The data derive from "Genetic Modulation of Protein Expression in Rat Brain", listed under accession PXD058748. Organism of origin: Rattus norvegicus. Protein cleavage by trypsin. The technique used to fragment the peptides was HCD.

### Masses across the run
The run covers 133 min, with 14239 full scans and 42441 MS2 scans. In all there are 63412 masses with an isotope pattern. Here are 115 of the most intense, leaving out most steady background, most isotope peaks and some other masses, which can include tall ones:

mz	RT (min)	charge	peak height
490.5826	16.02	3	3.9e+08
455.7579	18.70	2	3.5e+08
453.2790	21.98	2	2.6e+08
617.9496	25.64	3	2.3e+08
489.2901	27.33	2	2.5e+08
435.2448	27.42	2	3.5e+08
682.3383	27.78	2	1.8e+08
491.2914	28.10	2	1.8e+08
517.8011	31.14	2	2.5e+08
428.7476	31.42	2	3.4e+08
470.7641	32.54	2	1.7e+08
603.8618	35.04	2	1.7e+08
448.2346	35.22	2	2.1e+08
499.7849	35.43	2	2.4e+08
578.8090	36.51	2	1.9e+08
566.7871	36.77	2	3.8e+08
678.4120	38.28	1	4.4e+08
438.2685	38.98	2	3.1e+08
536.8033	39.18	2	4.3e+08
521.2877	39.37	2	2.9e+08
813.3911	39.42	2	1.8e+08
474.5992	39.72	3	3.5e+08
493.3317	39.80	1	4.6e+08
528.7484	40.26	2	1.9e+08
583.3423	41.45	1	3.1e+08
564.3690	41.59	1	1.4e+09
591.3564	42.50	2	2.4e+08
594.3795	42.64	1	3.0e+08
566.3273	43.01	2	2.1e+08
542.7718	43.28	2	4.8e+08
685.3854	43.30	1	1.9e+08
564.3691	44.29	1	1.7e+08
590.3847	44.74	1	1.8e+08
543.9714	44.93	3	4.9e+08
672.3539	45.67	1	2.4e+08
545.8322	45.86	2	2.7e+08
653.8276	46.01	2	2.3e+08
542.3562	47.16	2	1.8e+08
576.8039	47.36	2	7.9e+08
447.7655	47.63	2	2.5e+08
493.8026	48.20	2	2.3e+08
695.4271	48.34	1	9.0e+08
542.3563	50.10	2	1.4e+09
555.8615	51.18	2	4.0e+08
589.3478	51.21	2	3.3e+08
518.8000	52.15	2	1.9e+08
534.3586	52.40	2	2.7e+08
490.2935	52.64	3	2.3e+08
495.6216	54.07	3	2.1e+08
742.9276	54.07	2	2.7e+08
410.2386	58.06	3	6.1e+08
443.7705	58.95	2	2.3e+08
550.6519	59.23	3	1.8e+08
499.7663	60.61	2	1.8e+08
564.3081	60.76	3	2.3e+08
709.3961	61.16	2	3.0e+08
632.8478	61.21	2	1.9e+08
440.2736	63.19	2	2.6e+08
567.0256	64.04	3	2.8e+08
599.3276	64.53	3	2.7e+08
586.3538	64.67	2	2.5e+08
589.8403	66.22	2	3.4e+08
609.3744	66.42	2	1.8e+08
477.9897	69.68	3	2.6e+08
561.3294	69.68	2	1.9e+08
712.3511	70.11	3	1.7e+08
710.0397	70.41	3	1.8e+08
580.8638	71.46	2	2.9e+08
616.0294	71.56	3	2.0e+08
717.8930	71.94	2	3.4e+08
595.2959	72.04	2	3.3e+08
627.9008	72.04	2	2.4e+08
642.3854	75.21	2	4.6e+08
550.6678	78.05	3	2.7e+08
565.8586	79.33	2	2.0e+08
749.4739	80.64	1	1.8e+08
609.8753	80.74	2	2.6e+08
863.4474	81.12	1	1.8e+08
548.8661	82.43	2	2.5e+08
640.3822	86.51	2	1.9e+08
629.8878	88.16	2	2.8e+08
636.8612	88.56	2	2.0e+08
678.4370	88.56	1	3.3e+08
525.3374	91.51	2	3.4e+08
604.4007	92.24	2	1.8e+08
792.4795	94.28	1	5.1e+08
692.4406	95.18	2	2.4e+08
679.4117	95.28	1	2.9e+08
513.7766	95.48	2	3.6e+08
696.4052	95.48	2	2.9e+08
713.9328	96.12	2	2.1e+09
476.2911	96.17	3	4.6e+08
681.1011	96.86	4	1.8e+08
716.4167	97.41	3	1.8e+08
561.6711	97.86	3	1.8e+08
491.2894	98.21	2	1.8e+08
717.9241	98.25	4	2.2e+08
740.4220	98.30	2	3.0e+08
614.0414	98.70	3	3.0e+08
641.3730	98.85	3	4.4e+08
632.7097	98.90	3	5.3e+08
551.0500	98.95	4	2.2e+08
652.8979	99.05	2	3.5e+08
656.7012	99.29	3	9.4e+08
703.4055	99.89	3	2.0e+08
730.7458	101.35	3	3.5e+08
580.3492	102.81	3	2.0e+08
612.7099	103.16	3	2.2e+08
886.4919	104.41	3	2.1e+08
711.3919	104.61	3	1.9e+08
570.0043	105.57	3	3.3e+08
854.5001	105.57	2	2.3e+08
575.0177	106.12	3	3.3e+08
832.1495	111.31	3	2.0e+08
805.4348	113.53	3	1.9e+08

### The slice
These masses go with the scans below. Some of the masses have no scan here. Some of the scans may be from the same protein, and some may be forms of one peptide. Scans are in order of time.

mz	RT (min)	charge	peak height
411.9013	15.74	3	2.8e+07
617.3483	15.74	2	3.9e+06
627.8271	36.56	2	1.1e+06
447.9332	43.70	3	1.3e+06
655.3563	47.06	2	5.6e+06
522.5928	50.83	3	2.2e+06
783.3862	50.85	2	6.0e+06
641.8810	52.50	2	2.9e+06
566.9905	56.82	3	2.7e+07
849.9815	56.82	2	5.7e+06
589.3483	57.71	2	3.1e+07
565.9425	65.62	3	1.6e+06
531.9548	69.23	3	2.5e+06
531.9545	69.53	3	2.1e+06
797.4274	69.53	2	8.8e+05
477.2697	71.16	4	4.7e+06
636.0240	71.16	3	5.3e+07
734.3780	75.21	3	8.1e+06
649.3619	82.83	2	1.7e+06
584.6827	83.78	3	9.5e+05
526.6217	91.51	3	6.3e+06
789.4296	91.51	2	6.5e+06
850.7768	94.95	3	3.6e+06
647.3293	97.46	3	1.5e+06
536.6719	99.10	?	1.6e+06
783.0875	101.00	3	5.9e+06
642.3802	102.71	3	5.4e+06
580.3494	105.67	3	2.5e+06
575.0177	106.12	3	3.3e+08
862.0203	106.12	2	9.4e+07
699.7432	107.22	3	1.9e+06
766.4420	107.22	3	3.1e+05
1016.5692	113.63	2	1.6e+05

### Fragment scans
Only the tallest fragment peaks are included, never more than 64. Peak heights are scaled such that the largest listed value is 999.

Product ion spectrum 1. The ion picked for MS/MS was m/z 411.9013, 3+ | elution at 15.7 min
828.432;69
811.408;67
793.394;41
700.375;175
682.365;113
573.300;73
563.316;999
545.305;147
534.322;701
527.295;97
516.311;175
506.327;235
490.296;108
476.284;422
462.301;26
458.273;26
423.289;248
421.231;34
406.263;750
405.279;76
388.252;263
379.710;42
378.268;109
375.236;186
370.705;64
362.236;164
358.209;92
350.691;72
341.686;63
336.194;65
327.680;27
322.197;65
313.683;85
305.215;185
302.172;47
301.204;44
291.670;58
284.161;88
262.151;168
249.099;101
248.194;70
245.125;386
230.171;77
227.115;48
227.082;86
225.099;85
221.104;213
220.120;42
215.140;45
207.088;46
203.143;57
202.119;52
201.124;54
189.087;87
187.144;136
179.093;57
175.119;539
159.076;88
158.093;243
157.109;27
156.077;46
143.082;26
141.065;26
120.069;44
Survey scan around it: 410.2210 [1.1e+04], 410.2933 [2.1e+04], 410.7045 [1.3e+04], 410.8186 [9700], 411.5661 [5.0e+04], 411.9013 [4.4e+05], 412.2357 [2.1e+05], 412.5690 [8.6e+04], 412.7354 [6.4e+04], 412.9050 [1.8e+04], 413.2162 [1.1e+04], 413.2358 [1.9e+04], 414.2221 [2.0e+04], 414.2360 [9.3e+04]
Fragment assignments: y1 +R at 175.119, y2 +S at 262.151, y3 +L at 375.236, y4 +T at 476.284, y5 +S at 563.316, y6 +H at 700.375, y6++ at 350.691, y7 +Q at 828.432, b1 +[TMTpro]-T at 406.263, b2 +Q at 534.322, b3++ +H at 336.194, b4++ +S at 379.710, y1-H2O at 157.109, y1-NH3 at 158.093, y2-NH3 at 245.125, y3-NH3 at 358.209, y4-H2O at 458.273, y5-H2O at 545.305, y6-H2O at 682.365, y6-H2O++ at 341.686, y7-NH3 at 811.408, b2-H2O at 516.311, b3-NH3++ at 327.680, b4-H2O++ at 370.705, b5-H2O++ at 421.231, a1 at 378.268, a2 at 506.327, int TL-CO at 187.144, int ST at 189.087, int LS at 201.124, int HS-H2O at 207.088, int TL at 215.140, int HS at 225.099, int STL-H2O at 284.161, int STL at 302.172, whole tag at 305.215
ID: [TMTpro]-TQHSTLSR (confidence 99%)

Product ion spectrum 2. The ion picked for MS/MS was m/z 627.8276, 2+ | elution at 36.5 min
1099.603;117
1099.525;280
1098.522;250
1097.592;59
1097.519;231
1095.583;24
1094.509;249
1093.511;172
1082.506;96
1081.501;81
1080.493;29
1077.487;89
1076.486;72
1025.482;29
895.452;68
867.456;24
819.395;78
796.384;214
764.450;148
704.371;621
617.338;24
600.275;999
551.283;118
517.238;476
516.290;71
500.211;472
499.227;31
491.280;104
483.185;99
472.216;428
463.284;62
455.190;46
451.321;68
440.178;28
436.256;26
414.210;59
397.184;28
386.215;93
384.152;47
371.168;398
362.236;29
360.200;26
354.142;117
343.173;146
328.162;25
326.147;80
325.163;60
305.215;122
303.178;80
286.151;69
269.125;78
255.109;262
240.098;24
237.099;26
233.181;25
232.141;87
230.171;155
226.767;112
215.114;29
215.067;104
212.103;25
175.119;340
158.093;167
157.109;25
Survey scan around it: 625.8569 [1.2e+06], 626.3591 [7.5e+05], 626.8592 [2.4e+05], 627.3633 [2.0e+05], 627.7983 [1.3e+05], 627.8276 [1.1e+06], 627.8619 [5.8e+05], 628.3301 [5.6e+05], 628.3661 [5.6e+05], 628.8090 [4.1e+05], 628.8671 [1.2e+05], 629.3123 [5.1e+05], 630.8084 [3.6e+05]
Fragment assignments: y1 +R at 175.119, y2 +G at 232.141, y3 +Q at 360.200, y5 +GV at 516.290, y6 +T at 617.338, y7 +S at 704.371, y8 +D at 819.395, b1 +[TMTpro]-M at 436.256, b2 +D at 551.283, b5 +STG at 796.384, b6 +V at 895.452, y1-H2O at 157.109, y1-NH3 at 158.093, y2-NH3 at 215.114, y3-NH3 at 343.173, a6 at 867.456, whole tag at 305.215
ID: [TMTpro]-MDSTGVQGR (confidence 99%)

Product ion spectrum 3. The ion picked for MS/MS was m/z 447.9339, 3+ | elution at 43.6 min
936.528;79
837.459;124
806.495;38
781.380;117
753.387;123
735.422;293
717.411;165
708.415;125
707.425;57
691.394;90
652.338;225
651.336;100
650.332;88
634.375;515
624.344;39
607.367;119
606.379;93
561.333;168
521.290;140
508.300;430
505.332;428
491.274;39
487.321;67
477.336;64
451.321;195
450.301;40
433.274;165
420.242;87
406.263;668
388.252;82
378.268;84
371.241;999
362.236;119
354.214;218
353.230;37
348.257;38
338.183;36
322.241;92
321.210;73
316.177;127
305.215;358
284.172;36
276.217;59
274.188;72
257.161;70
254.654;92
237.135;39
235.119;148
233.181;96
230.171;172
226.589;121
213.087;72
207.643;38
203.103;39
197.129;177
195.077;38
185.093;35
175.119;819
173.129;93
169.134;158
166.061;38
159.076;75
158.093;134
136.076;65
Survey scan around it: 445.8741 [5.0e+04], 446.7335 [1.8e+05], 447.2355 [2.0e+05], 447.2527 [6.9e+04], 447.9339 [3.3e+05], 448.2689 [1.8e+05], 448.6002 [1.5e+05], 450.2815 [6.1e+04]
Fragment assignments: y1 +R at 175.119, y2 +V at 274.188, y3 +P at 371.241, y4 +H at 508.300, y4++ at 254.654, y5 +V at 607.367, y6 +T at 708.415, y7 +E at 837.459, y8 +V at 936.528, b1 +[TMTpro]-T at 406.263, b2 +V at 505.332, b3 +E at 634.375, b4 +T at 735.422, y1-NH3 at 158.093, y2-NH3 at 257.161, y3-H2O at 353.230, y3-NH3 at 354.214, y4-NH3 at 491.274, y6-NH3 at 691.394, b2-H2O at 487.321, b4-H2O at 717.411, a1 at 378.268, a2 at 477.336, a3 at 606.379, a4 at 707.425, int PV-CO at 169.134, int PV at 197.129, int HP at 235.119, int VH at 237.135, int TVH at 338.183, whole tag at 305.215
ID: [TMTpro]-TVETVHPVR (confidence 99%)

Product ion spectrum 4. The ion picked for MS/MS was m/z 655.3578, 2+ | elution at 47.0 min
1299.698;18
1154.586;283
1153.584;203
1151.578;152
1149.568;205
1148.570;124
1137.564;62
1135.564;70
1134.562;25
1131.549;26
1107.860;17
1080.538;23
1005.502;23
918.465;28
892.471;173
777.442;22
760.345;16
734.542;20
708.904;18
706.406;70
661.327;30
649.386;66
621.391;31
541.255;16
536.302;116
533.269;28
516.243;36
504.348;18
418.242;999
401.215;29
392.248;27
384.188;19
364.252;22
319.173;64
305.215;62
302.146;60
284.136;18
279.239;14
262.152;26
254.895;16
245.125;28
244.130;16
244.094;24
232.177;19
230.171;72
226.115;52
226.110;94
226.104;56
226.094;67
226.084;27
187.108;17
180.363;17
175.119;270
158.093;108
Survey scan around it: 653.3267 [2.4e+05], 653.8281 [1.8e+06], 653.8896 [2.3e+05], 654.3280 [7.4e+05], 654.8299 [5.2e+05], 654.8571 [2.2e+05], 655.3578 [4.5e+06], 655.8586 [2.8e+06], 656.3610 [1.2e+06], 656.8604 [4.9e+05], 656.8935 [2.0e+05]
Fragment assignments: y1 +R at 175.119, y2 +S at 262.152, y3 +G at 319.173, y4 +V at 418.242, y5 +D at 533.269, y7 +GA at 661.327, y10 +SGL at 918.465, b1 +[TMTpro]-S at 392.248, b3 +SG at 536.302, b4 +L at 649.386, b5 +G at 706.406, b6 +A at 777.442, b7 +D at 892.471, y1-NH3 at 158.093, y2-NH3 at 245.125, y3-NH3 at 302.146, y4-NH3 at 401.215, y5-NH3 at 516.243, a1 at 364.252, a4 at 621.391, int GAD at 244.094, int VGS at 244.130, whole tag at 305.215
ID: [TMTpro]-SSGLGADVGSR (confidence 99%)

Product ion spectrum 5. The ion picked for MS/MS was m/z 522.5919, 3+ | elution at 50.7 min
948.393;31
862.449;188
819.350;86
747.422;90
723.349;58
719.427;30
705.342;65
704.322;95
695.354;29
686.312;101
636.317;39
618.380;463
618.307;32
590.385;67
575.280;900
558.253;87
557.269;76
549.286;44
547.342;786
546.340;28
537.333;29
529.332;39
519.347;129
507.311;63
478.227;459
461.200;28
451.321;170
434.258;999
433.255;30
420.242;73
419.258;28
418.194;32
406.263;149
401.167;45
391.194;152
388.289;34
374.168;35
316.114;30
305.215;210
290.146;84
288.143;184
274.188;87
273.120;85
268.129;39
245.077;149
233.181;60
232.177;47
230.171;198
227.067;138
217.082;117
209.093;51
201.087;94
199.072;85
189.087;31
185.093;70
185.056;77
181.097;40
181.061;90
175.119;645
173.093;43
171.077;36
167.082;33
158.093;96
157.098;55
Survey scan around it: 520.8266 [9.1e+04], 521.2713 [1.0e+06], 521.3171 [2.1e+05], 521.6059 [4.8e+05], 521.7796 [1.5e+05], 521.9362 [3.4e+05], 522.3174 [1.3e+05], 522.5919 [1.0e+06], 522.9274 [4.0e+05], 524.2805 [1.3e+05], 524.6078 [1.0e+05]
Fragment assignments: y1 +R at 175.119, y2 +D at 290.146, y3 +T at 391.194, y4 +S at 478.227, y5 +P at 575.280, y5++ at 288.143, y6 +E at 704.322, y7 +D at 819.350, y8 +E at 948.393, b1 +[TMTpro]-E at 434.258, b2 +L at 547.342, b3 +A at 618.380, b4 +E at 747.422, b5 +D at 862.449, y1-NH3 at 158.093, y2-NH3 at 273.120, y3-NH3 at 374.168, y4-NH3 at 461.200, y5-H2O at 557.269, y5-NH3 at 558.253, y6-H2O at 686.312, b2-H2O at 529.332, a1 at 406.263, a2 at 519.347, a3 at 590.385, a4 at 719.427, int PS-CO at 157.098, int PS-H2O at 167.082, int ST-H2O at 171.077, int AE-CO at 173.093, int PS at 185.093, int ST at 189.087, int TD-H2O at 199.072, int AE at 201.087, int TD at 217.082, int ED-H2O at 227.067, int ED at 245.077, int AED at 316.114, int PSTD at 401.167, whole tag at 305.215
ID: [TMTpro]-ELAEDEPSTDR (confidence 99%)

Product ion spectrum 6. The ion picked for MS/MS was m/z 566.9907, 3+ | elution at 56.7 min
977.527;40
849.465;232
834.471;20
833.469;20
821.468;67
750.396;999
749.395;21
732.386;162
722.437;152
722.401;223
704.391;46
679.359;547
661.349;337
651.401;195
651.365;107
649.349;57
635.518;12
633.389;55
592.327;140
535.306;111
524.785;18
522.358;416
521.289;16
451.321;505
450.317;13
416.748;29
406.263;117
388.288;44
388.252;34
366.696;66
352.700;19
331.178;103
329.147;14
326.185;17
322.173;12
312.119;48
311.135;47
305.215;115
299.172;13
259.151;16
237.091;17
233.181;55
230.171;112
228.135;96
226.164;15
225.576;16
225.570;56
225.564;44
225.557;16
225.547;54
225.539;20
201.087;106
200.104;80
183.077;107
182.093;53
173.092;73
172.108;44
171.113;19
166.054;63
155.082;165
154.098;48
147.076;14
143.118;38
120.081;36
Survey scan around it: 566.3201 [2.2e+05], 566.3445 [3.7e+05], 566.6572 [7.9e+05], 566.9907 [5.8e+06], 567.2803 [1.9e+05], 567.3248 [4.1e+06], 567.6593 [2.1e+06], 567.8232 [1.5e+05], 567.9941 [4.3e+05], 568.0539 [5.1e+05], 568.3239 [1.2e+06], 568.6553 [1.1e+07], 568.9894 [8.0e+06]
Fragment assignments: y1 +K[TMTpro] at 451.321, y1++ at 226.164, y2 +A at 522.358, y3 +E at 651.401, y4 +A at 722.437, b1 +[TMTpro]-T at 406.263, b2 +E at 535.306, b3 +G at 592.327, b4 +S at 679.359, b5 +A at 750.396, b6 +V at 849.465, b7 +Q at 977.527, y3-H2O at 633.389, y5-NH3 at 833.469, y5-H2O++ at 416.748, b4-H2O at 661.349, b5-H2O at 732.386, a4 at 651.365, a5 at 722.401, a6 at 821.468, int AV-CO at 143.118, int AV at 171.113, int QA-CO at 172.108, int AE-CO at 173.092, int AE-H2O at 183.077, int QA at 200.104, int AE at 201.087, int VQ at 228.135, int AVQ at 299.172, int QAE-H2O at 311.135, int QAE at 329.147, whole tag at 305.215, y5-NH3 iso1 at 834.471
ID: [TMTpro]-TEGSAVQAEAK[TMTpro] (confidence 99%)

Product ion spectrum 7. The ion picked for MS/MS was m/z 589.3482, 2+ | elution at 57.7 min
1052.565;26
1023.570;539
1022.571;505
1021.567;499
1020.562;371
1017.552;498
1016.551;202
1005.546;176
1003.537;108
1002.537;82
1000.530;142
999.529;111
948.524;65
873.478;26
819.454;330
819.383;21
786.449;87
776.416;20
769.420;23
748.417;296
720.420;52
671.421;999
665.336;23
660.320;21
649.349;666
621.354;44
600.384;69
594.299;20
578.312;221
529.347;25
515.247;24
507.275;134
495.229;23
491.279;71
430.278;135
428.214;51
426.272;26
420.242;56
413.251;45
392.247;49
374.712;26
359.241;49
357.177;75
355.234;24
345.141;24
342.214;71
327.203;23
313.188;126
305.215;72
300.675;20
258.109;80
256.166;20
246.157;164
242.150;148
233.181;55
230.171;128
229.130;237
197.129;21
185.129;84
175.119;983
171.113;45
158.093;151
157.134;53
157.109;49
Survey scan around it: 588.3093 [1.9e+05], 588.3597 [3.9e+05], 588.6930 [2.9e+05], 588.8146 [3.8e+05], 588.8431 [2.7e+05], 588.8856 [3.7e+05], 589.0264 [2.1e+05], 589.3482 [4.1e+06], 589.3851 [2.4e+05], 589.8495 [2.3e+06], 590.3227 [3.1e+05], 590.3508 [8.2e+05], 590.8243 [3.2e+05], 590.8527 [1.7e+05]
Fragment assignments: y1 +R at 175.119, y2 +A at 246.157, y3 +I at 359.241, y4 +A at 430.278, y5 +V at 529.347, y6 +A at 600.384, y7 +A at 671.421, y8 +D at 786.449, b1 +[TMTpro]-S at 392.247, b2 +D at 507.275, b3 +A at 578.312, b4 +A at 649.349, b5 +V at 748.417, b6 +A at 819.454, y1-H2O at 157.109, y1-NH3 at 158.093, y2-NH3 at 229.130, y3-NH3 at 342.214, y4-NH3 at 413.251, y8-NH3 at 769.420, a4 at 621.354, a5 at 720.420, int AI-CO at 157.134, int AV at 171.113, int AI at 185.129, int AAV at 242.150, int AIA at 256.166, int DAA at 258.109, int AAVA at 313.188, int AVAI at 355.234, int DAAV at 357.177, whole tag at 305.215
ID: [TMTpro]-SDAAVAIAR (confidence 99%)

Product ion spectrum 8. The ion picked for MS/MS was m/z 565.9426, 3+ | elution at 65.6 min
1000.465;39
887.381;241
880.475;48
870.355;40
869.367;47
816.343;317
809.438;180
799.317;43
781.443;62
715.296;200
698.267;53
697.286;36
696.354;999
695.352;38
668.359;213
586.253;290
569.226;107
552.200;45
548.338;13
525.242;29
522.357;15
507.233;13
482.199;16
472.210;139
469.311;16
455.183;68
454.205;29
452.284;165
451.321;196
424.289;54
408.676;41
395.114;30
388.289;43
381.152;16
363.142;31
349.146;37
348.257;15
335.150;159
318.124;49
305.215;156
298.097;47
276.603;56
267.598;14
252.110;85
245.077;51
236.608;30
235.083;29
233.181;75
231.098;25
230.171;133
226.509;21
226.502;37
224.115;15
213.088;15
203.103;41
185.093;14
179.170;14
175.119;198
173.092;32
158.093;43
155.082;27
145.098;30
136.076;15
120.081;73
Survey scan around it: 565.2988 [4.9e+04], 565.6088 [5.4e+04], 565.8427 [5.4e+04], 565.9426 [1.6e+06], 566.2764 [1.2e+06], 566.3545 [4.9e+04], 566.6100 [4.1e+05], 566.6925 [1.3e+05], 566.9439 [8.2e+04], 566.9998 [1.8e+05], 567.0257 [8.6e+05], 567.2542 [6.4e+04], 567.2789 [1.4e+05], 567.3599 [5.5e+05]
Fragment assignments: y1 +R at 175.119, y2 +C[Carbamidomethyl] at 335.150, y3 +H at 472.210, y3++ at 236.608, y4 +N at 586.253, y5 +E at 715.296, y6 +T at 816.343, y6++ at 408.676, y7 +A at 887.381, y8 +L at 1000.465, b1 +[TMTpro]-F at 452.284, b3 +DE at 696.354, b4 +L at 809.438, b5 +A at 880.475, y1-NH3 at 158.093, y2-NH3 at 318.124, y3-NH3 at 455.183, y4-NH3 at 569.226, y5-H2O at 697.286, y5-NH3 at 698.267, y5-H2O++ at 349.146, y6-NH3 at 799.317, y7-H2O at 869.367, y7-NH3 at 870.355, a1 at 424.289, a3 at 668.359, a4 at 781.443, int AT-CO at 145.098, int AT-H2O at 155.082, int AT at 173.092, int TE-CO at 203.103, int TE-H2O at 213.088, int NH-CO at 224.115, int TE at 231.098, int DE at 245.077, int NH at 252.110, int HC[Carbamidomethyl] at 298.097, int ENH-H2O at 363.142, int ENH at 381.152, int TENH at 482.199, immonium F at 120.081, whole tag at 305.215
ID: [TMTpro]-FDELATENHC[Carbamidomethyl]R (confidence 99%)

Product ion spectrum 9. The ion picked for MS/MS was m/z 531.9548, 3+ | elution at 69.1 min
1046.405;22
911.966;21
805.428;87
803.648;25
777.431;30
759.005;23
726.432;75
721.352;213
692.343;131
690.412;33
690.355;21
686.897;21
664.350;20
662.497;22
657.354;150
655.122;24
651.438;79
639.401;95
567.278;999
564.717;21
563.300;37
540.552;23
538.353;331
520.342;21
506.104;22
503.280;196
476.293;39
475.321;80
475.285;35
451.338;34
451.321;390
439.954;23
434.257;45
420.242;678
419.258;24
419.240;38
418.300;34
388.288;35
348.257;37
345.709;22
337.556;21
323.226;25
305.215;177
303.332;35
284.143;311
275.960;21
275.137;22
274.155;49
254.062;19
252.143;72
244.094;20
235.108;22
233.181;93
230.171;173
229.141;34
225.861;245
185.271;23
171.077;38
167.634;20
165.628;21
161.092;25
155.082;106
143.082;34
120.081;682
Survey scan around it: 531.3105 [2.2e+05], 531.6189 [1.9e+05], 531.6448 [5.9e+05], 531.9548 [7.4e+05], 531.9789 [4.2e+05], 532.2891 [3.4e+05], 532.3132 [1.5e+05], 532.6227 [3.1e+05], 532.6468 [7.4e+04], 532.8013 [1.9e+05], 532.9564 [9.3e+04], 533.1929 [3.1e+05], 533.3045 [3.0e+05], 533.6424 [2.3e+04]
Fragment assignments: y1 +K[TMTpro] at 451.321, y2 +S at 538.353, y3 +T at 639.401, y4 +S at 726.432, b1 +[TMTpro]-D at 420.242, b2 +M[Oxidation] at 567.278, b4 +PG at 721.352, y2-H2O at 520.342, b2-CH4SO at 503.280, b4-CH4SO at 657.354, int PG at 155.082, int FS at 235.108, immonium F at 120.081, whole tag at 305.215
ID: [TMTpro]-DM[Oxidation]PGFSTSK[TMTpro] (confidence 99%)

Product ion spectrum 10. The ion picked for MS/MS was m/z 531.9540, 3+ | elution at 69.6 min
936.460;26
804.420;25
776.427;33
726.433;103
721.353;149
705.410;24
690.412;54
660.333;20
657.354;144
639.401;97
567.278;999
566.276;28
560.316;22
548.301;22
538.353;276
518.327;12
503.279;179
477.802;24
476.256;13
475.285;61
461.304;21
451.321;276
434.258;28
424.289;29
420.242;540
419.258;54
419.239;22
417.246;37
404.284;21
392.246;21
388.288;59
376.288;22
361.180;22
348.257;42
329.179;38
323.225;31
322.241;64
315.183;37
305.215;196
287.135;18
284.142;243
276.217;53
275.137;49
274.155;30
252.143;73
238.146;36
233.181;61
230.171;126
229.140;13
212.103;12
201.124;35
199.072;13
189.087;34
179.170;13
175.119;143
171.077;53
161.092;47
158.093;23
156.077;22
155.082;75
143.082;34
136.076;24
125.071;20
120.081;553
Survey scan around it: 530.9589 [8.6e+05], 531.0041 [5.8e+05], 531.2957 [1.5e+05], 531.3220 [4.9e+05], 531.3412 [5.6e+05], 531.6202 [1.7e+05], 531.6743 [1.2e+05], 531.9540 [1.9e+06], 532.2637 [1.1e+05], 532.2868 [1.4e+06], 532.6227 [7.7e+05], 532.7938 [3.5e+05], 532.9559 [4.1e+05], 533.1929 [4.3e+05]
The same precursor as scan 9. The peaks in common include scan 9's b1, b2, b4, y1, y2, y3 and y4.
Fragment assignments: y1 +K[TMTpro] at 451.321, y2 +S at 538.353, y3 +T at 639.401, y4 +S at 726.433, b1 +[TMTpro]-D at 420.242, b2 +M[Oxidation] at 567.278, b4 +PG at 721.353, b2-CH4SO at 503.279, b4-CH4SO at 657.354, b5-CH4SO at 804.420, a1 at 392.246, int PG at 155.082, int ST-CO at 161.092, int ST-H2O at 171.077, int ST at 189.087, immonium F at 120.081, whole tag at 305.215
ID: [TMTpro]-DM[Oxidation]PGFSTSK[TMTpro] (confidence 99%)

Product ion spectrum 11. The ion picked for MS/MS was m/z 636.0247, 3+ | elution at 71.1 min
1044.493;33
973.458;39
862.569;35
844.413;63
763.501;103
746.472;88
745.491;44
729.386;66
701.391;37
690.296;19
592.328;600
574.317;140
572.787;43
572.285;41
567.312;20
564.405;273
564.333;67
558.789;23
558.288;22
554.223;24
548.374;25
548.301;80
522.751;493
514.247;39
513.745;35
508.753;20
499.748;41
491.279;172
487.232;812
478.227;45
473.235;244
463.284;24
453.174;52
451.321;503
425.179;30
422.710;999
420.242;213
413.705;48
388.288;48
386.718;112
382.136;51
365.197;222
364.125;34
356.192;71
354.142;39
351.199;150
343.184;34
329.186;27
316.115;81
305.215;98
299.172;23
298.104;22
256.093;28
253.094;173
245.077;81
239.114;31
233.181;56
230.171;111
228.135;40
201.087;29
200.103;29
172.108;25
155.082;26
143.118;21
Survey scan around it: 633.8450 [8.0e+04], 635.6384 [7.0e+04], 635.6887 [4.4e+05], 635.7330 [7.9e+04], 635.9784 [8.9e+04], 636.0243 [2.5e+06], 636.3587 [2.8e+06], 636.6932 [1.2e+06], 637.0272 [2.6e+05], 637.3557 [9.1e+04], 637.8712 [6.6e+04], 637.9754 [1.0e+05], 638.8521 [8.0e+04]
Fragment assignments: y1 +K[TMTpro] at 451.321, y2 +L at 564.405, y4 +QA at 763.501, y5 +V at 862.569, b1 +[TMTpro]-D at 420.242, b2 +A at 491.279, b3 +T at 592.328, b4 +H at 729.386, b4++ at 365.197, b5 +D at 844.413, b5++ at 422.710, b6 +E at 973.458, b6++ at 487.232, b7 +A at 1044.493, b7++ at 522.751, b8++ +V at 572.285, y4-H2O at 745.491, y4-NH3 at 746.472, b3-H2O at 574.317, b4-H2O++ at 356.192, b5-H2O++ at 413.705, b6-H2O++ at 478.227, b7-H2O++ at 513.745, a2 at 463.284, a3 at 564.333, a4 at 701.391, int QA-CO at 172.108, int QA at 200.103, int EA at 201.087, int VQ at 228.135, int TH at 239.114, int DE at 245.077, int HD at 253.094, int DEA-H2O at 298.104, int AVQ at 299.172, int DEA at 316.115, int THD at 354.142, int HDE-H2O at 364.125, int HDE at 382.136, int ATHD at 425.179, int HDEA at 453.174, whole tag at 305.215, b7-H2O++ iso1 at 514.247, b8++ iso1 at 572.787
ID: [TMTpro]-DATHDEAVQALK[TMTpro] (confidence 99%)

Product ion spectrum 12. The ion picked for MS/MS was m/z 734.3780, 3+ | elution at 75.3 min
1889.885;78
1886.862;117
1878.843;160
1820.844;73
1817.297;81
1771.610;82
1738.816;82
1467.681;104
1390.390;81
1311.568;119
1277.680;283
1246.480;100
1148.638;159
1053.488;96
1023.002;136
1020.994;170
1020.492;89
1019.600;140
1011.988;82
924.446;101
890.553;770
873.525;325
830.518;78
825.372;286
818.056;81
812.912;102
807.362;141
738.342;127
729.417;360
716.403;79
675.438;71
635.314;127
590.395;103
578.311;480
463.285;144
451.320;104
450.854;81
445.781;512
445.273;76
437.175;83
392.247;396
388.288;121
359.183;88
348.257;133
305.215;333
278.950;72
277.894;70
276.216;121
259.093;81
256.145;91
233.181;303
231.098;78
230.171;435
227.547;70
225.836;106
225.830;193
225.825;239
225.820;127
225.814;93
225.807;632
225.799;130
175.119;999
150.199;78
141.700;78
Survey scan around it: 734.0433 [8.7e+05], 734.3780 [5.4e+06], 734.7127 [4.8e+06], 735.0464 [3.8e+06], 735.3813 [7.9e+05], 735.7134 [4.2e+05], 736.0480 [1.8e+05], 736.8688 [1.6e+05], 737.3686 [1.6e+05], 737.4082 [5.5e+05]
Fragment assignments: y1 +R at 175.119, y4 +PWK[TMTpro] at 890.553, y4++ at 445.781, y5 +E at 1019.600, y6 +E at 1148.638, y7 +E at 1277.680, b1 +[TMTpro]-S at 392.247, b2 +A at 463.285, b3 +D at 578.311, b4 +C[Carbamidomethyl] at 738.342, b5 +S at 825.372, b6 +V at 924.446, b7 +E at 1053.488, b9 +EE at 1311.568, y2-NH3 at 590.395, y4-NH3 at 873.525, b2-H2O at 445.273, b5-H2O at 807.362, int EE-CO at 231.098, int EE at 259.093, whole tag at 305.215
ID: [TMTpro]-SADC[Carbamidomethyl]SVEEEPWK[TMTpro]R (confidence 99%)

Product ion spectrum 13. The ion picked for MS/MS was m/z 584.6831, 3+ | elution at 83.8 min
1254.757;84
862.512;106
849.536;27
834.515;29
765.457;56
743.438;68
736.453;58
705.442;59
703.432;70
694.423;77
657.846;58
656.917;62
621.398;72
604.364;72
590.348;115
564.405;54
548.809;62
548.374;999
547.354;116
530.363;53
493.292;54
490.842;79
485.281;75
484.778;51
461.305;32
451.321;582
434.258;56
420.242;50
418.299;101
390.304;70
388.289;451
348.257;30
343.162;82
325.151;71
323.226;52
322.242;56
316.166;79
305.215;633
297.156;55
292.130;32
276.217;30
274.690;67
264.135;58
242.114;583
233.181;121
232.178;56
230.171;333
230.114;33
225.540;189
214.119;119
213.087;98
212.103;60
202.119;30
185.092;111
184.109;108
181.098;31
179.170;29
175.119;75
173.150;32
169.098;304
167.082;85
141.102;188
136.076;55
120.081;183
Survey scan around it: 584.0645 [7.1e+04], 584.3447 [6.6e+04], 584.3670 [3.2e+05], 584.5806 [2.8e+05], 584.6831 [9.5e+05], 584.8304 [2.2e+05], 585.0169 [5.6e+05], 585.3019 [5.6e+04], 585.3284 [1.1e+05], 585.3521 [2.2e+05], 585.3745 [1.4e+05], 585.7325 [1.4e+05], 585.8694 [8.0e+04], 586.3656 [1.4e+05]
Fragment assignments: y1 +K[TMTpro] at 451.321, y2 +P at 548.374, y2++ at 274.690, y3++ +K[TMTpro] at 490.842, y5++ +FN at 621.398, y6++ +A at 656.917, y7++ +P at 705.442, b2 +[Acetyl]-AQ at 242.114, b3 +T at 343.162, y2-H2O at 530.363, b3-H2O at 325.151, a2 at 214.119, int PAF at 316.166, int FNK[TMTpro] at 694.423, int AFNK[TMTpro] at 765.457, int PAFNK[TMTpro] at 862.512, immonium F at 120.081, whole tag at 305.215
ID: [Acetyl]-AQTPAFNK[TMTpro]PK[TMTpro] (confidence 99%)

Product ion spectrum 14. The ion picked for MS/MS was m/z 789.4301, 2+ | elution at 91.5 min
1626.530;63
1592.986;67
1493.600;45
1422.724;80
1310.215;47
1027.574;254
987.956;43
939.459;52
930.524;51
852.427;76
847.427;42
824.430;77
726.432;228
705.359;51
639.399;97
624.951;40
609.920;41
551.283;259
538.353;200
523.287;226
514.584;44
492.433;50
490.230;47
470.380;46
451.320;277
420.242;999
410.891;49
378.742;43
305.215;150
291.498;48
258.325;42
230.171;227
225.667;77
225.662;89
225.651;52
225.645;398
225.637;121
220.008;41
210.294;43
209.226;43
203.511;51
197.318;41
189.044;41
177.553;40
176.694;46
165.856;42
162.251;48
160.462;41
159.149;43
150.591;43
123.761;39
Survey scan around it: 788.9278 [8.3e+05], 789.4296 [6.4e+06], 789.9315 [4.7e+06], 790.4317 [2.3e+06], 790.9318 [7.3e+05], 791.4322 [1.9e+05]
Relative to scan 10, the neutral mass is about 15.99 Da lighter. Recurring here: scan 10's b1, y1, y2, y3 and y4. Shifted by that mass: scan 10's b2 to 551.283, b4 to 705.359.
Fragment assignments: y1 +K[TMTpro] at 451.320, y2 +S at 538.353, y3 +T at 639.399, y4 +S at 726.432, y6 +GF at 930.524, y7 +P at 1027.574, b1 +[TMTpro]-D at 420.242, b2 +M at 551.283, b4 +PG at 705.359, b5 +F at 852.427, b6 +S at 939.459, a2 at 523.287, a5 at 824.430, int PGFST at 490.230, whole tag at 305.215
ID: [TMTpro]-DMPGFSTSK[TMTpro] (confidence 99%)

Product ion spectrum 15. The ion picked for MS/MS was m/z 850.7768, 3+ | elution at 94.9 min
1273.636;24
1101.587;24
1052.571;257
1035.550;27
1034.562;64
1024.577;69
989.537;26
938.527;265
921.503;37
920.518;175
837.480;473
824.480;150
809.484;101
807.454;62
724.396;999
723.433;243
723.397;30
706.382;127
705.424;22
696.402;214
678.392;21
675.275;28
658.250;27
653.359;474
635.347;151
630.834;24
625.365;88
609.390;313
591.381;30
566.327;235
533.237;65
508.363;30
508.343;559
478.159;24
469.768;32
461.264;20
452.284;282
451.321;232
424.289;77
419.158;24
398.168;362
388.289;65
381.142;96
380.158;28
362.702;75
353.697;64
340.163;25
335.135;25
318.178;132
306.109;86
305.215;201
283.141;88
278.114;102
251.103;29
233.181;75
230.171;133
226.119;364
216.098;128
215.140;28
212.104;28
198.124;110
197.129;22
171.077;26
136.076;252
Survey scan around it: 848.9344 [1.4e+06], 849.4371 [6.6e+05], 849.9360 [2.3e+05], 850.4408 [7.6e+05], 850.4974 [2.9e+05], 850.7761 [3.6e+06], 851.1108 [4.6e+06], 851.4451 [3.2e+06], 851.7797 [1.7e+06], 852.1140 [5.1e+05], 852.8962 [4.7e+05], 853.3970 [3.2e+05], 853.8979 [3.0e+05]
Fragment assignments: y1 +K[TMTpro] at 451.321, y2 +G at 508.343, y3 +T at 609.390, y4 +N at 723.433, y5 +T at 824.480, y6++ +N at 469.768, y7 +Y at 1101.587, y9 +GD at 1273.636, b1 +[TMTpro]-F at 452.284, b2 +N at 566.327, b3 +S at 653.359, b4 +A at 724.396, b5 +I at 837.480, b6 +T at 938.527, b7 +N at 1052.571, y3-H2O at 591.381, y4-H2O at 705.424, y5-NH3 at 807.454, b3-H2O at 635.347, b4-H2O at 706.382, b6-H2O at 920.518, b6-NH3 at 921.503, b7-H2O at 1034.562, b7-NH3 at 1035.550, a1 at 424.289, a3 at 625.365, a4 at 696.402, a5 at 809.484, a7 at 1024.577, int IT-H2O at 197.129, int PQ-CO at 198.124, int NP at 212.104, int IT at 215.140, int TN at 216.098, int PQ at 226.119, int YN at 278.114, int PQG at 283.141, int NPQ at 340.163, int PQGD at 398.168, int PQGDYN at 675.275, immonium Y at 136.076, whole tag at 305.215
ID: [TMTpro]-FNSAITNPQGDYNTNTGK[TMTpro] (confidence 99%)

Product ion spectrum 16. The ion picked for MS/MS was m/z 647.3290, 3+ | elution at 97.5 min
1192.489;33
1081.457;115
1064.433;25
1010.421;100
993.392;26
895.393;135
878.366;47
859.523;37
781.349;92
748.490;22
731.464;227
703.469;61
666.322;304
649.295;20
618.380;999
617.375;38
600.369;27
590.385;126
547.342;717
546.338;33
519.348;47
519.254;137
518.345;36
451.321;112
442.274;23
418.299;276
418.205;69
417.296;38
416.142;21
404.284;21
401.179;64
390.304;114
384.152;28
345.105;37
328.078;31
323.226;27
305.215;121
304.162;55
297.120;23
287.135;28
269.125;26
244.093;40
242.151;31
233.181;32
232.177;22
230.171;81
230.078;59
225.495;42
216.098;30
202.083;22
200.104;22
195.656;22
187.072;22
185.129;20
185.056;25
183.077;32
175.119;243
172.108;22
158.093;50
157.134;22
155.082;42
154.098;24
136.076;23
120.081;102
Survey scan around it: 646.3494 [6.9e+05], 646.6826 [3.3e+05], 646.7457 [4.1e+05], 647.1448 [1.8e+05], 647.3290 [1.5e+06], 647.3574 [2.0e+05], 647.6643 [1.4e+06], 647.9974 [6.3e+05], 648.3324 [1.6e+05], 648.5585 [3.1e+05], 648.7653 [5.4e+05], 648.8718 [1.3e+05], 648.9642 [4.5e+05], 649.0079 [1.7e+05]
Fragment assignments: y1 +R at 175.119, y2 +E at 304.162, y3 +N at 418.205, y4 +T at 519.254, y5 +F at 666.322, y6 +D at 781.349, y7 +N at 895.393, y8 +D at 1010.421, y9 +A at 1081.457, b1 +[TMTpro]-I at 418.299, b2 +E at 547.342, b3 +A at 618.380, b4 +L at 731.464, b5 +Q at 859.523, y1-NH3 at 158.093, y2-NH3 at 287.135, y3-NH3 at 401.179, y5-NH3 at 649.295, y7-NH3 at 878.366, y8-NH3 at 993.392, y9-NH3 at 1064.433, y10-NH3 at 1192.489, b3-H2O at 600.369, a1 at 390.304, a2 at 519.348, a3 at 590.385, a4 at 703.469, int AL-CO at 157.134, int QA-CO at 172.108, int AL at 185.129, int AD at 187.072, int QA at 200.104, int DN-CO at 202.083, int TN at 216.098, int DN at 230.078, int LQ at 242.151, int NE at 244.093, int DND at 345.105, int ADND at 416.142, immonium F at 120.081, whole tag at 305.215
ID: [TMTpro]-IEALQADNDFTNER (confidence 99%)

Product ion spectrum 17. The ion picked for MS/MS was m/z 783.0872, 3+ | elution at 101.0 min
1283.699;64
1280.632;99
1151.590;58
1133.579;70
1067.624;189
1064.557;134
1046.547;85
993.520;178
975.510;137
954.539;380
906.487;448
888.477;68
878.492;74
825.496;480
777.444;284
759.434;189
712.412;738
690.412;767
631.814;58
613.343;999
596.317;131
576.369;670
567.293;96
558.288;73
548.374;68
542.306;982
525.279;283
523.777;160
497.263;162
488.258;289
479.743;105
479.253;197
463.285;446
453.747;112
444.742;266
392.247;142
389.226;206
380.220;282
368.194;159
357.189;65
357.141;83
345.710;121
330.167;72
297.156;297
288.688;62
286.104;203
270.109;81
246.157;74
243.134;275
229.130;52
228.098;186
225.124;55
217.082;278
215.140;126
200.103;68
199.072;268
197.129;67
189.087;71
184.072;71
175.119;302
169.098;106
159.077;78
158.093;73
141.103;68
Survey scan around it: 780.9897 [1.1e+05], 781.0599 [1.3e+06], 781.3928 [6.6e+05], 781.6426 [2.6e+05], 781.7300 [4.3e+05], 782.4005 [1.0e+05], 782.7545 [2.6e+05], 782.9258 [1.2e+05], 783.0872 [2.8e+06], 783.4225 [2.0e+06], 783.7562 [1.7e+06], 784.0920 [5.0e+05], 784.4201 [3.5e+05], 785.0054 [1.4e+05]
Fragment assignments: y1 +R at 175.119, y2 +A at 246.157, y5 +PAQ at 542.306, y6 +A at 613.343, y7 +V at 712.412, y8 +L at 825.496, y9 +E at 954.539, y10 +L at 1067.624, y12 +SE at 1283.699, b1 +[TMTpro]-S at 392.247, b2 +A at 463.285, b3 +L at 576.369, b4 +N at 690.412, b5 +S at 777.444, b6 +E at 906.487, b7 +S at 993.520, b8 +A at 1064.557, b9 +S at 1151.590, b10 +E at 1280.632, y1-NH3 at 158.093, y2-NH3 at 229.130, y3-NH3 at 357.189, y5-NH3 at 525.279, y6-NH3 at 596.317, b5-H2O at 759.434, b6-H2O at 888.477, b7-H2O at 975.510, b8-H2O at 1046.547, b9-H2O at 1133.579, a3 at 548.374, a6 at 878.492, int AP-CO at 141.103, int SA at 159.077, int AP at 169.098, int SE-CO at 189.087, int SE-H2O at 199.072, int AQ at 200.103, int EL-CO at 215.140, int SE at 217.082, int EL-H2O at 225.124, int EL at 243.134, int PAQ at 297.156, int SEL at 330.167, int APAQ at 368.194
ID: [TMTpro]-SALNSESASELELVAPAQAR (confidence 99%)

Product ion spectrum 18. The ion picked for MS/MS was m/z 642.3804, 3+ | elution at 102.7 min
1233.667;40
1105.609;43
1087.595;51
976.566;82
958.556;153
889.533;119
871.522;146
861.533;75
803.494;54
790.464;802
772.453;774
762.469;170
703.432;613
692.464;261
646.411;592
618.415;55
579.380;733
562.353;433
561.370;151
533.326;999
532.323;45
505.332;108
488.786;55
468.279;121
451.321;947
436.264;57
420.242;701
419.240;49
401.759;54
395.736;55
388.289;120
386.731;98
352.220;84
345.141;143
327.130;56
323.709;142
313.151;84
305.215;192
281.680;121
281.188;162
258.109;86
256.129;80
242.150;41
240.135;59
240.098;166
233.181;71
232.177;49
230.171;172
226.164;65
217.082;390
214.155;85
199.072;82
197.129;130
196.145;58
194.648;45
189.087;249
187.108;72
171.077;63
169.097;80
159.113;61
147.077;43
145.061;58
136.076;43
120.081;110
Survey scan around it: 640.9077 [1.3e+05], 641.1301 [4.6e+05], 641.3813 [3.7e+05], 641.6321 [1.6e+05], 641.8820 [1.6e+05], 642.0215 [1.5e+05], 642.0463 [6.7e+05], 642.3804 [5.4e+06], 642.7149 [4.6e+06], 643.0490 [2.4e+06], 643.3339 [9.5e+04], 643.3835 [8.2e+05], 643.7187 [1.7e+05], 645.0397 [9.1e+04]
Fragment assignments: y1 +K[TMTpro] at 451.321, y1++ at 226.164, y2 +Q at 579.380, y3 +I at 692.464, b1 +[TMTpro]-D at 420.242, b2 +I at 533.326, b3 +L at 646.411, b4 +G at 703.432, b5 +S at 790.464, b6 +V at 889.533, b7 +S at 976.566, b8 +E at 1105.609, b9 +Q at 1233.667, y2-H2O at 561.370, y2-NH3 at 562.353, y2-NH3++ at 281.680, y4-NH3 at 803.494, b5-H2O at 772.453, b6-H2O at 871.522, b7-H2O at 958.556, b8-H2O at 1087.595, a2 at 505.332, a3 at 618.415, a5 at 762.469, a6 at 861.533, int GS at 145.061, int SV-CO at 159.113, int SV-H2O at 169.097, int SV at 187.108, int SE-CO at 189.087, int SE-H2O at 199.072, int QI-CO at 214.155, int SE at 217.082, int EQ-H2O at 240.098, int QI at 242.150, int EQ at 258.109, int SEQ-H2O at 327.130, int SEQ at 345.141, whole tag at 305.215
ID: [TMTpro]-DILGSVSEQIQK[TMTpro] (confidence 99%)

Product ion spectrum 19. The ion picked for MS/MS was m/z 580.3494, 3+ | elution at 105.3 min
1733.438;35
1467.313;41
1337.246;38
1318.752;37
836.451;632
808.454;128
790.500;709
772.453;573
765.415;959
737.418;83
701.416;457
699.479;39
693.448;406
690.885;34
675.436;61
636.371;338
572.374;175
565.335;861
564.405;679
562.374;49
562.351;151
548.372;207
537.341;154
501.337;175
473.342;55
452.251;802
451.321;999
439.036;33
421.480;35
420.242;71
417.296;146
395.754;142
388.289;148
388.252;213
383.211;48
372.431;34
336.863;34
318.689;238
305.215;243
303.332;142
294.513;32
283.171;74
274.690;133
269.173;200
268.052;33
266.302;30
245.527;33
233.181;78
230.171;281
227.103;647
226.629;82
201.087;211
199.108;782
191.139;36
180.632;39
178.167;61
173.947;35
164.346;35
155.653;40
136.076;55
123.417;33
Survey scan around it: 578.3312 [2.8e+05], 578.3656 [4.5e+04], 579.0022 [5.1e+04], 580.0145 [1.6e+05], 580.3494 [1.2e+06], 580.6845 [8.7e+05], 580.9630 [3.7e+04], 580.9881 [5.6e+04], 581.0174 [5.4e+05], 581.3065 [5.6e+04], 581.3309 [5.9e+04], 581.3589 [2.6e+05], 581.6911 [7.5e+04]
Fragment assignments: y1 +K[TMTpro] at 451.321, y2 +L at 564.405, y3 +E at 693.448, y4 +P at 790.500, y4++ at 395.754, b1 +[TMTpro]-M[Oxidation] at 452.251, b2 +I at 565.335, b3 +A at 636.371, b4 +E at 765.415, b5 +A at 836.451, y3-H2O at 675.436, b2-CH4SO at 501.337, b3-CH4SO at 572.374, b4-CH4SO at 701.416, b5-CH4SO at 772.453, a2 at 537.341, a4 at 737.418, a5 at 808.454, int PE-CO at 199.108, int AE at 201.087, int PE at 227.103, whole tag at 305.215
ID: [TMTpro]-M[Oxidation]IAEAIPELK[TMTpro] (confidence 99%)

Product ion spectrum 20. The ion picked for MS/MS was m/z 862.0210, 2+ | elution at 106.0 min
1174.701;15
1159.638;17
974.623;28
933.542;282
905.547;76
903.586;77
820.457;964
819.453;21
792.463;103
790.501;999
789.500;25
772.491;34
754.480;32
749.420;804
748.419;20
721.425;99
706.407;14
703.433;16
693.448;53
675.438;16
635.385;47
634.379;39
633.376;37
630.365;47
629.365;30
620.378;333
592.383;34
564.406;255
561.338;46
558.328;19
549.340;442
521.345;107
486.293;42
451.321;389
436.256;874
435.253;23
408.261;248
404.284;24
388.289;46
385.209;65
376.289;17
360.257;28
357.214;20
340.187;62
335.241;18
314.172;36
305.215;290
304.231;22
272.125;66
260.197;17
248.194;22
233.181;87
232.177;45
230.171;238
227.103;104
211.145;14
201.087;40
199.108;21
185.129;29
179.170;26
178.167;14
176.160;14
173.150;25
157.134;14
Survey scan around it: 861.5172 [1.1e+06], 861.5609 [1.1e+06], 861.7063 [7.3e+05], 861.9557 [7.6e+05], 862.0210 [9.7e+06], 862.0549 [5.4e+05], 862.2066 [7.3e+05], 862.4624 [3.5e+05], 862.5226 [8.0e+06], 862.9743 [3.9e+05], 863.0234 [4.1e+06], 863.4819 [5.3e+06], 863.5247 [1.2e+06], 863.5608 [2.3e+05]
Against scan 19, this peptide measures about 16.00 Da lighter. The peaks in common include that scan's y1, y2, y3 and y4. Shifted by that mass: scan 19's b1 to 436.256, b2 to 549.340, b3 to 620.378, b4 to 749.420, b5 to 820.457.
Fragment assignments: y1 +K[TMTpro] at 451.321, y2 +L at 564.406, y3 +E at 693.448, y4 +P at 790.501, y5 +I at 903.586, y6 +A at 974.623, y8 +AE at 1174.701, b1 +[TMTpro]-M at 436.256, b2 +I at 549.340, b3 +A at 620.378, b4 +E at 749.420, b5 +A at 820.457, b6 +I at 933.542, b8 +PE at 1159.638, y3-H2O at 675.438, y4-H2O at 772.491, a1 at 408.261, a2 at 521.345, a3 at 592.383, a4 at 721.425, a5 at 792.463, a6 at 905.547, int IA-CO at 157.134, int IA at 185.129, int PE-CO at 199.108, int AE at 201.087, int IP at 211.145, int PE at 227.103, int AEA at 272.125, int IAE at 314.172, int IPE at 340.187, int IAEA at 385.209, whole tag at 305.215
ID: [TMTpro]-MIAEAIPELK[TMTpro] (confidence 99%)

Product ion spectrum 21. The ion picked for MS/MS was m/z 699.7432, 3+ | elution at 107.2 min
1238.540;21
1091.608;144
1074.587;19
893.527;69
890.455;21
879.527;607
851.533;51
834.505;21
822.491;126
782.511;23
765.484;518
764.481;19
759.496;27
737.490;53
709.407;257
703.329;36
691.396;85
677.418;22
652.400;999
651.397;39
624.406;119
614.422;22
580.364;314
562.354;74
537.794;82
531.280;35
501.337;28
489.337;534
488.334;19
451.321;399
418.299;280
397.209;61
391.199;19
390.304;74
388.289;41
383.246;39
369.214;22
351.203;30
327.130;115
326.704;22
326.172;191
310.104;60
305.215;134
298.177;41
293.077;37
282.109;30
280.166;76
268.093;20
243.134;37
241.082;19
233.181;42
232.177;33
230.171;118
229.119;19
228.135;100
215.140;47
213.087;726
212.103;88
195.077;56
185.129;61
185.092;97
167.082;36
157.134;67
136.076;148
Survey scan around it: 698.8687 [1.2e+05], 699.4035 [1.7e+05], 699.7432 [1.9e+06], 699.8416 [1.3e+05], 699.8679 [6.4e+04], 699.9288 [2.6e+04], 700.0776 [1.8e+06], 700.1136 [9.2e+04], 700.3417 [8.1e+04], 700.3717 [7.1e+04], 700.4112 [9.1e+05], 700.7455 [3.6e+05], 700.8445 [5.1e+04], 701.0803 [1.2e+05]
Fragment assignments: y1 +K[TMTpro] at 451.321, y2 +E at 580.364, y3 +E at 709.407, y4 +L at 822.491, y5 +A at 893.527, b1 +[TMTpro]-L at 418.299, b2 +A at 489.337, b3 +Y at 652.400, b4 +I at 765.484, b5 +N at 879.527, b7 +PD at 1091.608, y2-H2O at 562.354, y3-H2O at 691.396, b7-NH3 at 1074.587, a1 at 390.304, a3 at 624.406, a4 at 737.490, a5 at 851.533, int LA-CO at 157.134, int PD-CO at 185.092, int LA at 185.129, int NP at 212.103, int PD at 213.087, int LE-CO at 215.140, int IN at 228.135, int DL at 229.119, int LE at 243.134, int PDL at 326.172, int NPD at 327.130, int YIN at 391.199, int PDLA at 397.209, immonium Y at 136.076, whole tag at 305.215
ID: [TMTpro]-LAYINPDLALEEK[TMTpro] (confidence 99%)

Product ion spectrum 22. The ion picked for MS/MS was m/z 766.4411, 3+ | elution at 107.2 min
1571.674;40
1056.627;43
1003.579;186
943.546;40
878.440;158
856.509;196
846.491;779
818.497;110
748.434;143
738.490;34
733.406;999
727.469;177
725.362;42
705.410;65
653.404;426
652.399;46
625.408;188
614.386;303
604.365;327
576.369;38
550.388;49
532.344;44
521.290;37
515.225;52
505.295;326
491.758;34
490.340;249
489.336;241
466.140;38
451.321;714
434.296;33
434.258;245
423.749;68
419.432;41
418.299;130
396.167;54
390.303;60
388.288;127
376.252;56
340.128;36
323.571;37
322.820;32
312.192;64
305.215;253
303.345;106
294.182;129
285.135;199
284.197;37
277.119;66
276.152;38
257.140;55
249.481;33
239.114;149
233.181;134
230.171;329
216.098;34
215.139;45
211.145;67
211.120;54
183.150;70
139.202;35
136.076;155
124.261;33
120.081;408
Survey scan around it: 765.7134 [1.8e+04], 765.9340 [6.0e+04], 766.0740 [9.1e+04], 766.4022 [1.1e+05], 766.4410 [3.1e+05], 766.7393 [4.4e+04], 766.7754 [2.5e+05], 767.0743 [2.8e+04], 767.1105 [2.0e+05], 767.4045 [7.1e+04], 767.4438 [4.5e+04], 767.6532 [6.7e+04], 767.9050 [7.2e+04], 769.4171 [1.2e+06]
Fragment assignments: y1 +K[TMTpro] at 451.321, y2 +Y at 614.386, y3 +L at 727.469, y4 +E at 856.509, y5 +F at 1003.579, b1 +[TMTpro]-E at 434.258, b2 +A at 505.295, b3 +V at 604.365, b4 +E at 733.406, b5 +L at 846.491, b6 +P at 943.546, b7 +L at 1056.627, y1-NH3 at 434.296, a3 at 576.369, a4 at 705.410, a5 at 818.497, int LP-CO at 183.150, int TH-CO at 211.120, int LP at 211.145, int LT at 215.139, int TH at 239.114, int HF-CO at 257.140, int FE at 277.119, int HF at 285.135, int PLT-H2O at 294.182, int PLT at 312.192, int THFE at 515.225, int PLTHFE at 725.362, immonium F at 120.081, immonium Y at 136.076, whole tag at 305.215
ID: [TMTpro]-EAVELPLTHFELYK[TMTpro] (confidence 99%)

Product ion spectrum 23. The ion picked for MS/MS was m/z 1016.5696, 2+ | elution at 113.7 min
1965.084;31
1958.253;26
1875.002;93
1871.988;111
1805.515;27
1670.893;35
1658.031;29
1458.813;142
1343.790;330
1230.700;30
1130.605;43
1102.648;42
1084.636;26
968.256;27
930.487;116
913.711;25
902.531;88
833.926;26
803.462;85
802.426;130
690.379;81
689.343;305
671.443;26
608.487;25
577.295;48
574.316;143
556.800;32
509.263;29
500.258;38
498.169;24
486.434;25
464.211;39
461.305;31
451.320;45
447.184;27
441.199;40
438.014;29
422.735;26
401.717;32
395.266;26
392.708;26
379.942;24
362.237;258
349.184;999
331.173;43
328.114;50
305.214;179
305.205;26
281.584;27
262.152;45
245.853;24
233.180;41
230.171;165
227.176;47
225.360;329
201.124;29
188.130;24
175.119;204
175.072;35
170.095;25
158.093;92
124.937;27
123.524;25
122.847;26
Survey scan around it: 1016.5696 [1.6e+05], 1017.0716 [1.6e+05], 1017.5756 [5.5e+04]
Fragment assignments: y1 +R at 175.119, y2 +S at 262.152, y3 +S at 349.184, y4 +D at 464.211, y5 +L at 577.295, y6 +L at 690.379, y7 +L at 803.462, y8 +V at 902.531, y10 +SL at 1102.648, y11 +Q at 1230.700, y12 +L at 1343.790, y13 +D at 1458.813, y15 +PD at 1670.893, b1 +[TMTpro]-G at 362.237, b3 +PD at 574.316, b4 +D at 689.343, b5 +L at 802.426, b6 +Q at 930.487, b8 +SL at 1130.605, y1-NH3 at 158.093, y3-H2O at 331.173, y4-NH3 at 447.184, y10-H2O at 1084.636, int SS at 175.072, int SL at 201.124, int LL at 227.176, int PDD at 328.114, int PDDL at 441.199, whole tag at 305.214
ID: [TMTpro]-GPDDLQSLVLLLDSSR (confidence 99%)

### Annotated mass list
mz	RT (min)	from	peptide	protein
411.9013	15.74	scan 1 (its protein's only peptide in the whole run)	[TMTpro]-TQHSTLSR	Stx1a (or a close relative) (rests on one peptide)
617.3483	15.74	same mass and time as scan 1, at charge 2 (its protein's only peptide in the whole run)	[TMTpro]-TQHSTLSR	Stx1a (or a close relative) (rests on one peptide)
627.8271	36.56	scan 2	[TMTpro]-MDSTGVQGR	Adcy1
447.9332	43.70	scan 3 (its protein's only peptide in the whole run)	[TMTpro]-TVETVHPVR	Hectd4 (rests on one peptide)
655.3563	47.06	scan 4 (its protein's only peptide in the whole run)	[TMTpro]-SSGLGADVGSR	Sbf1 (rests on one peptide)
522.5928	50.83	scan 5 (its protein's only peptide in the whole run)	[TMTpro]-ELAEDEPSTDR	Hdgfl2 (rests on one peptide)
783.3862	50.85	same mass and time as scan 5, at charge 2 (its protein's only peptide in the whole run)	[TMTpro]-ELAEDEPSTDR	Hdgfl2 (rests on one peptide)
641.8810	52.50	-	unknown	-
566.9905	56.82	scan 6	[TMTpro]-TEGSAVQAEAK[TMTpro]	Agap2
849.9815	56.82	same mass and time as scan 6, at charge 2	[TMTpro]-TEGSAVQAEAK[TMTpro]	Agap2
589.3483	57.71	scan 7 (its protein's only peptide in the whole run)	[TMTpro]-SDAAVAIAR	Abca8a (rests on one peptide)
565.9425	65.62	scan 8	[TMTpro]-FDELATENHC[Carbamidomethyl]R	Adcy1
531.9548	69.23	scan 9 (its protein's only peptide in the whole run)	[TMTpro]-DM[Oxidation]PGFSTSK[TMTpro]	Ivd (rests on one peptide)
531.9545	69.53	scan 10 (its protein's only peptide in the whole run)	[TMTpro]-DM[Oxidation]PGFSTSK[TMTpro]	Ivd (rests on one peptide)
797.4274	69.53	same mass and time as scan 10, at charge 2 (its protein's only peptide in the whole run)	[TMTpro]-DM[Oxidation]PGFSTSK[TMTpro]	Ivd (rests on one peptide)
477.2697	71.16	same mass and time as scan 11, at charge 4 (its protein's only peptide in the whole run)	[TMTpro]-DATHDEAVQALK[TMTpro]	Sntb1 (rests on one peptide)
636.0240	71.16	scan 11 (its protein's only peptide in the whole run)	[TMTpro]-DATHDEAVQALK[TMTpro]	Sntb1 (rests on one peptide)
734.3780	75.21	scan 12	[TMTpro]-SADC[Carbamidomethyl]SVEEEPWK[TMTpro]R	Slc1a2
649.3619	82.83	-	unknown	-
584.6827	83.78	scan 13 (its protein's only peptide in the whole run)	[Acetyl]-AQTPAFNK[TMTpro]PK[TMTpro]	Ada (rests on one peptide)
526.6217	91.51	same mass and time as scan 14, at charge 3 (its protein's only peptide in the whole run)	[TMTpro]-DMPGFSTSK[TMTpro]	Ivd (rests on one peptide)
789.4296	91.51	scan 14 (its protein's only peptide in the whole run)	[TMTpro]-DMPGFSTSK[TMTpro]	Ivd (rests on one peptide)
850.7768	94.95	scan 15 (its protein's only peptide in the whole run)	[TMTpro]-FNSAITNPQGDYNTNTGK[TMTpro]	C1qc (rests on one peptide)
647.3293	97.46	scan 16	[TMTpro]-IEALQADNDFTNER	Slmap
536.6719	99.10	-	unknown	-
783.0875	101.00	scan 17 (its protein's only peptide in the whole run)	[TMTpro]-SALNSESASELELVAPAQAR	Pex5l (rests on one peptide)
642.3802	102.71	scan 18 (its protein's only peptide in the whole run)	[TMTpro]-DILGSVSEQIQK[TMTpro]	Pnck (rests on one peptide)
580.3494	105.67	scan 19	[TMTpro]-M[Oxidation]IAEAIPELK[TMTpro]	Mdh2
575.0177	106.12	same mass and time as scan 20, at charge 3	[TMTpro]-MIAEAIPELK[TMTpro]	Mdh2
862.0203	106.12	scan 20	[TMTpro]-MIAEAIPELK[TMTpro]	Mdh2
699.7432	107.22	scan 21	[TMTpro]-LAYINPDLALEEK[TMTpro]	Stip1
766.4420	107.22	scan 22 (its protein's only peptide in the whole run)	[TMTpro]-EAVELPLTHFELYK[TMTpro]	Psmc4 (rests on one peptide)
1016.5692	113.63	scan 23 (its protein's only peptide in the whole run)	[TMTpro]-GPDDLQSLVLLLDSSR	Sarm1 (rests on one peptide)

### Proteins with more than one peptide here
- Scans 2 and 8: 2 peptides of Adenylate cyclase type 1 (Adcy1, A0ABK0LB28). These scans cover residues 334-344 and 1008-1016 of its 1119 residues.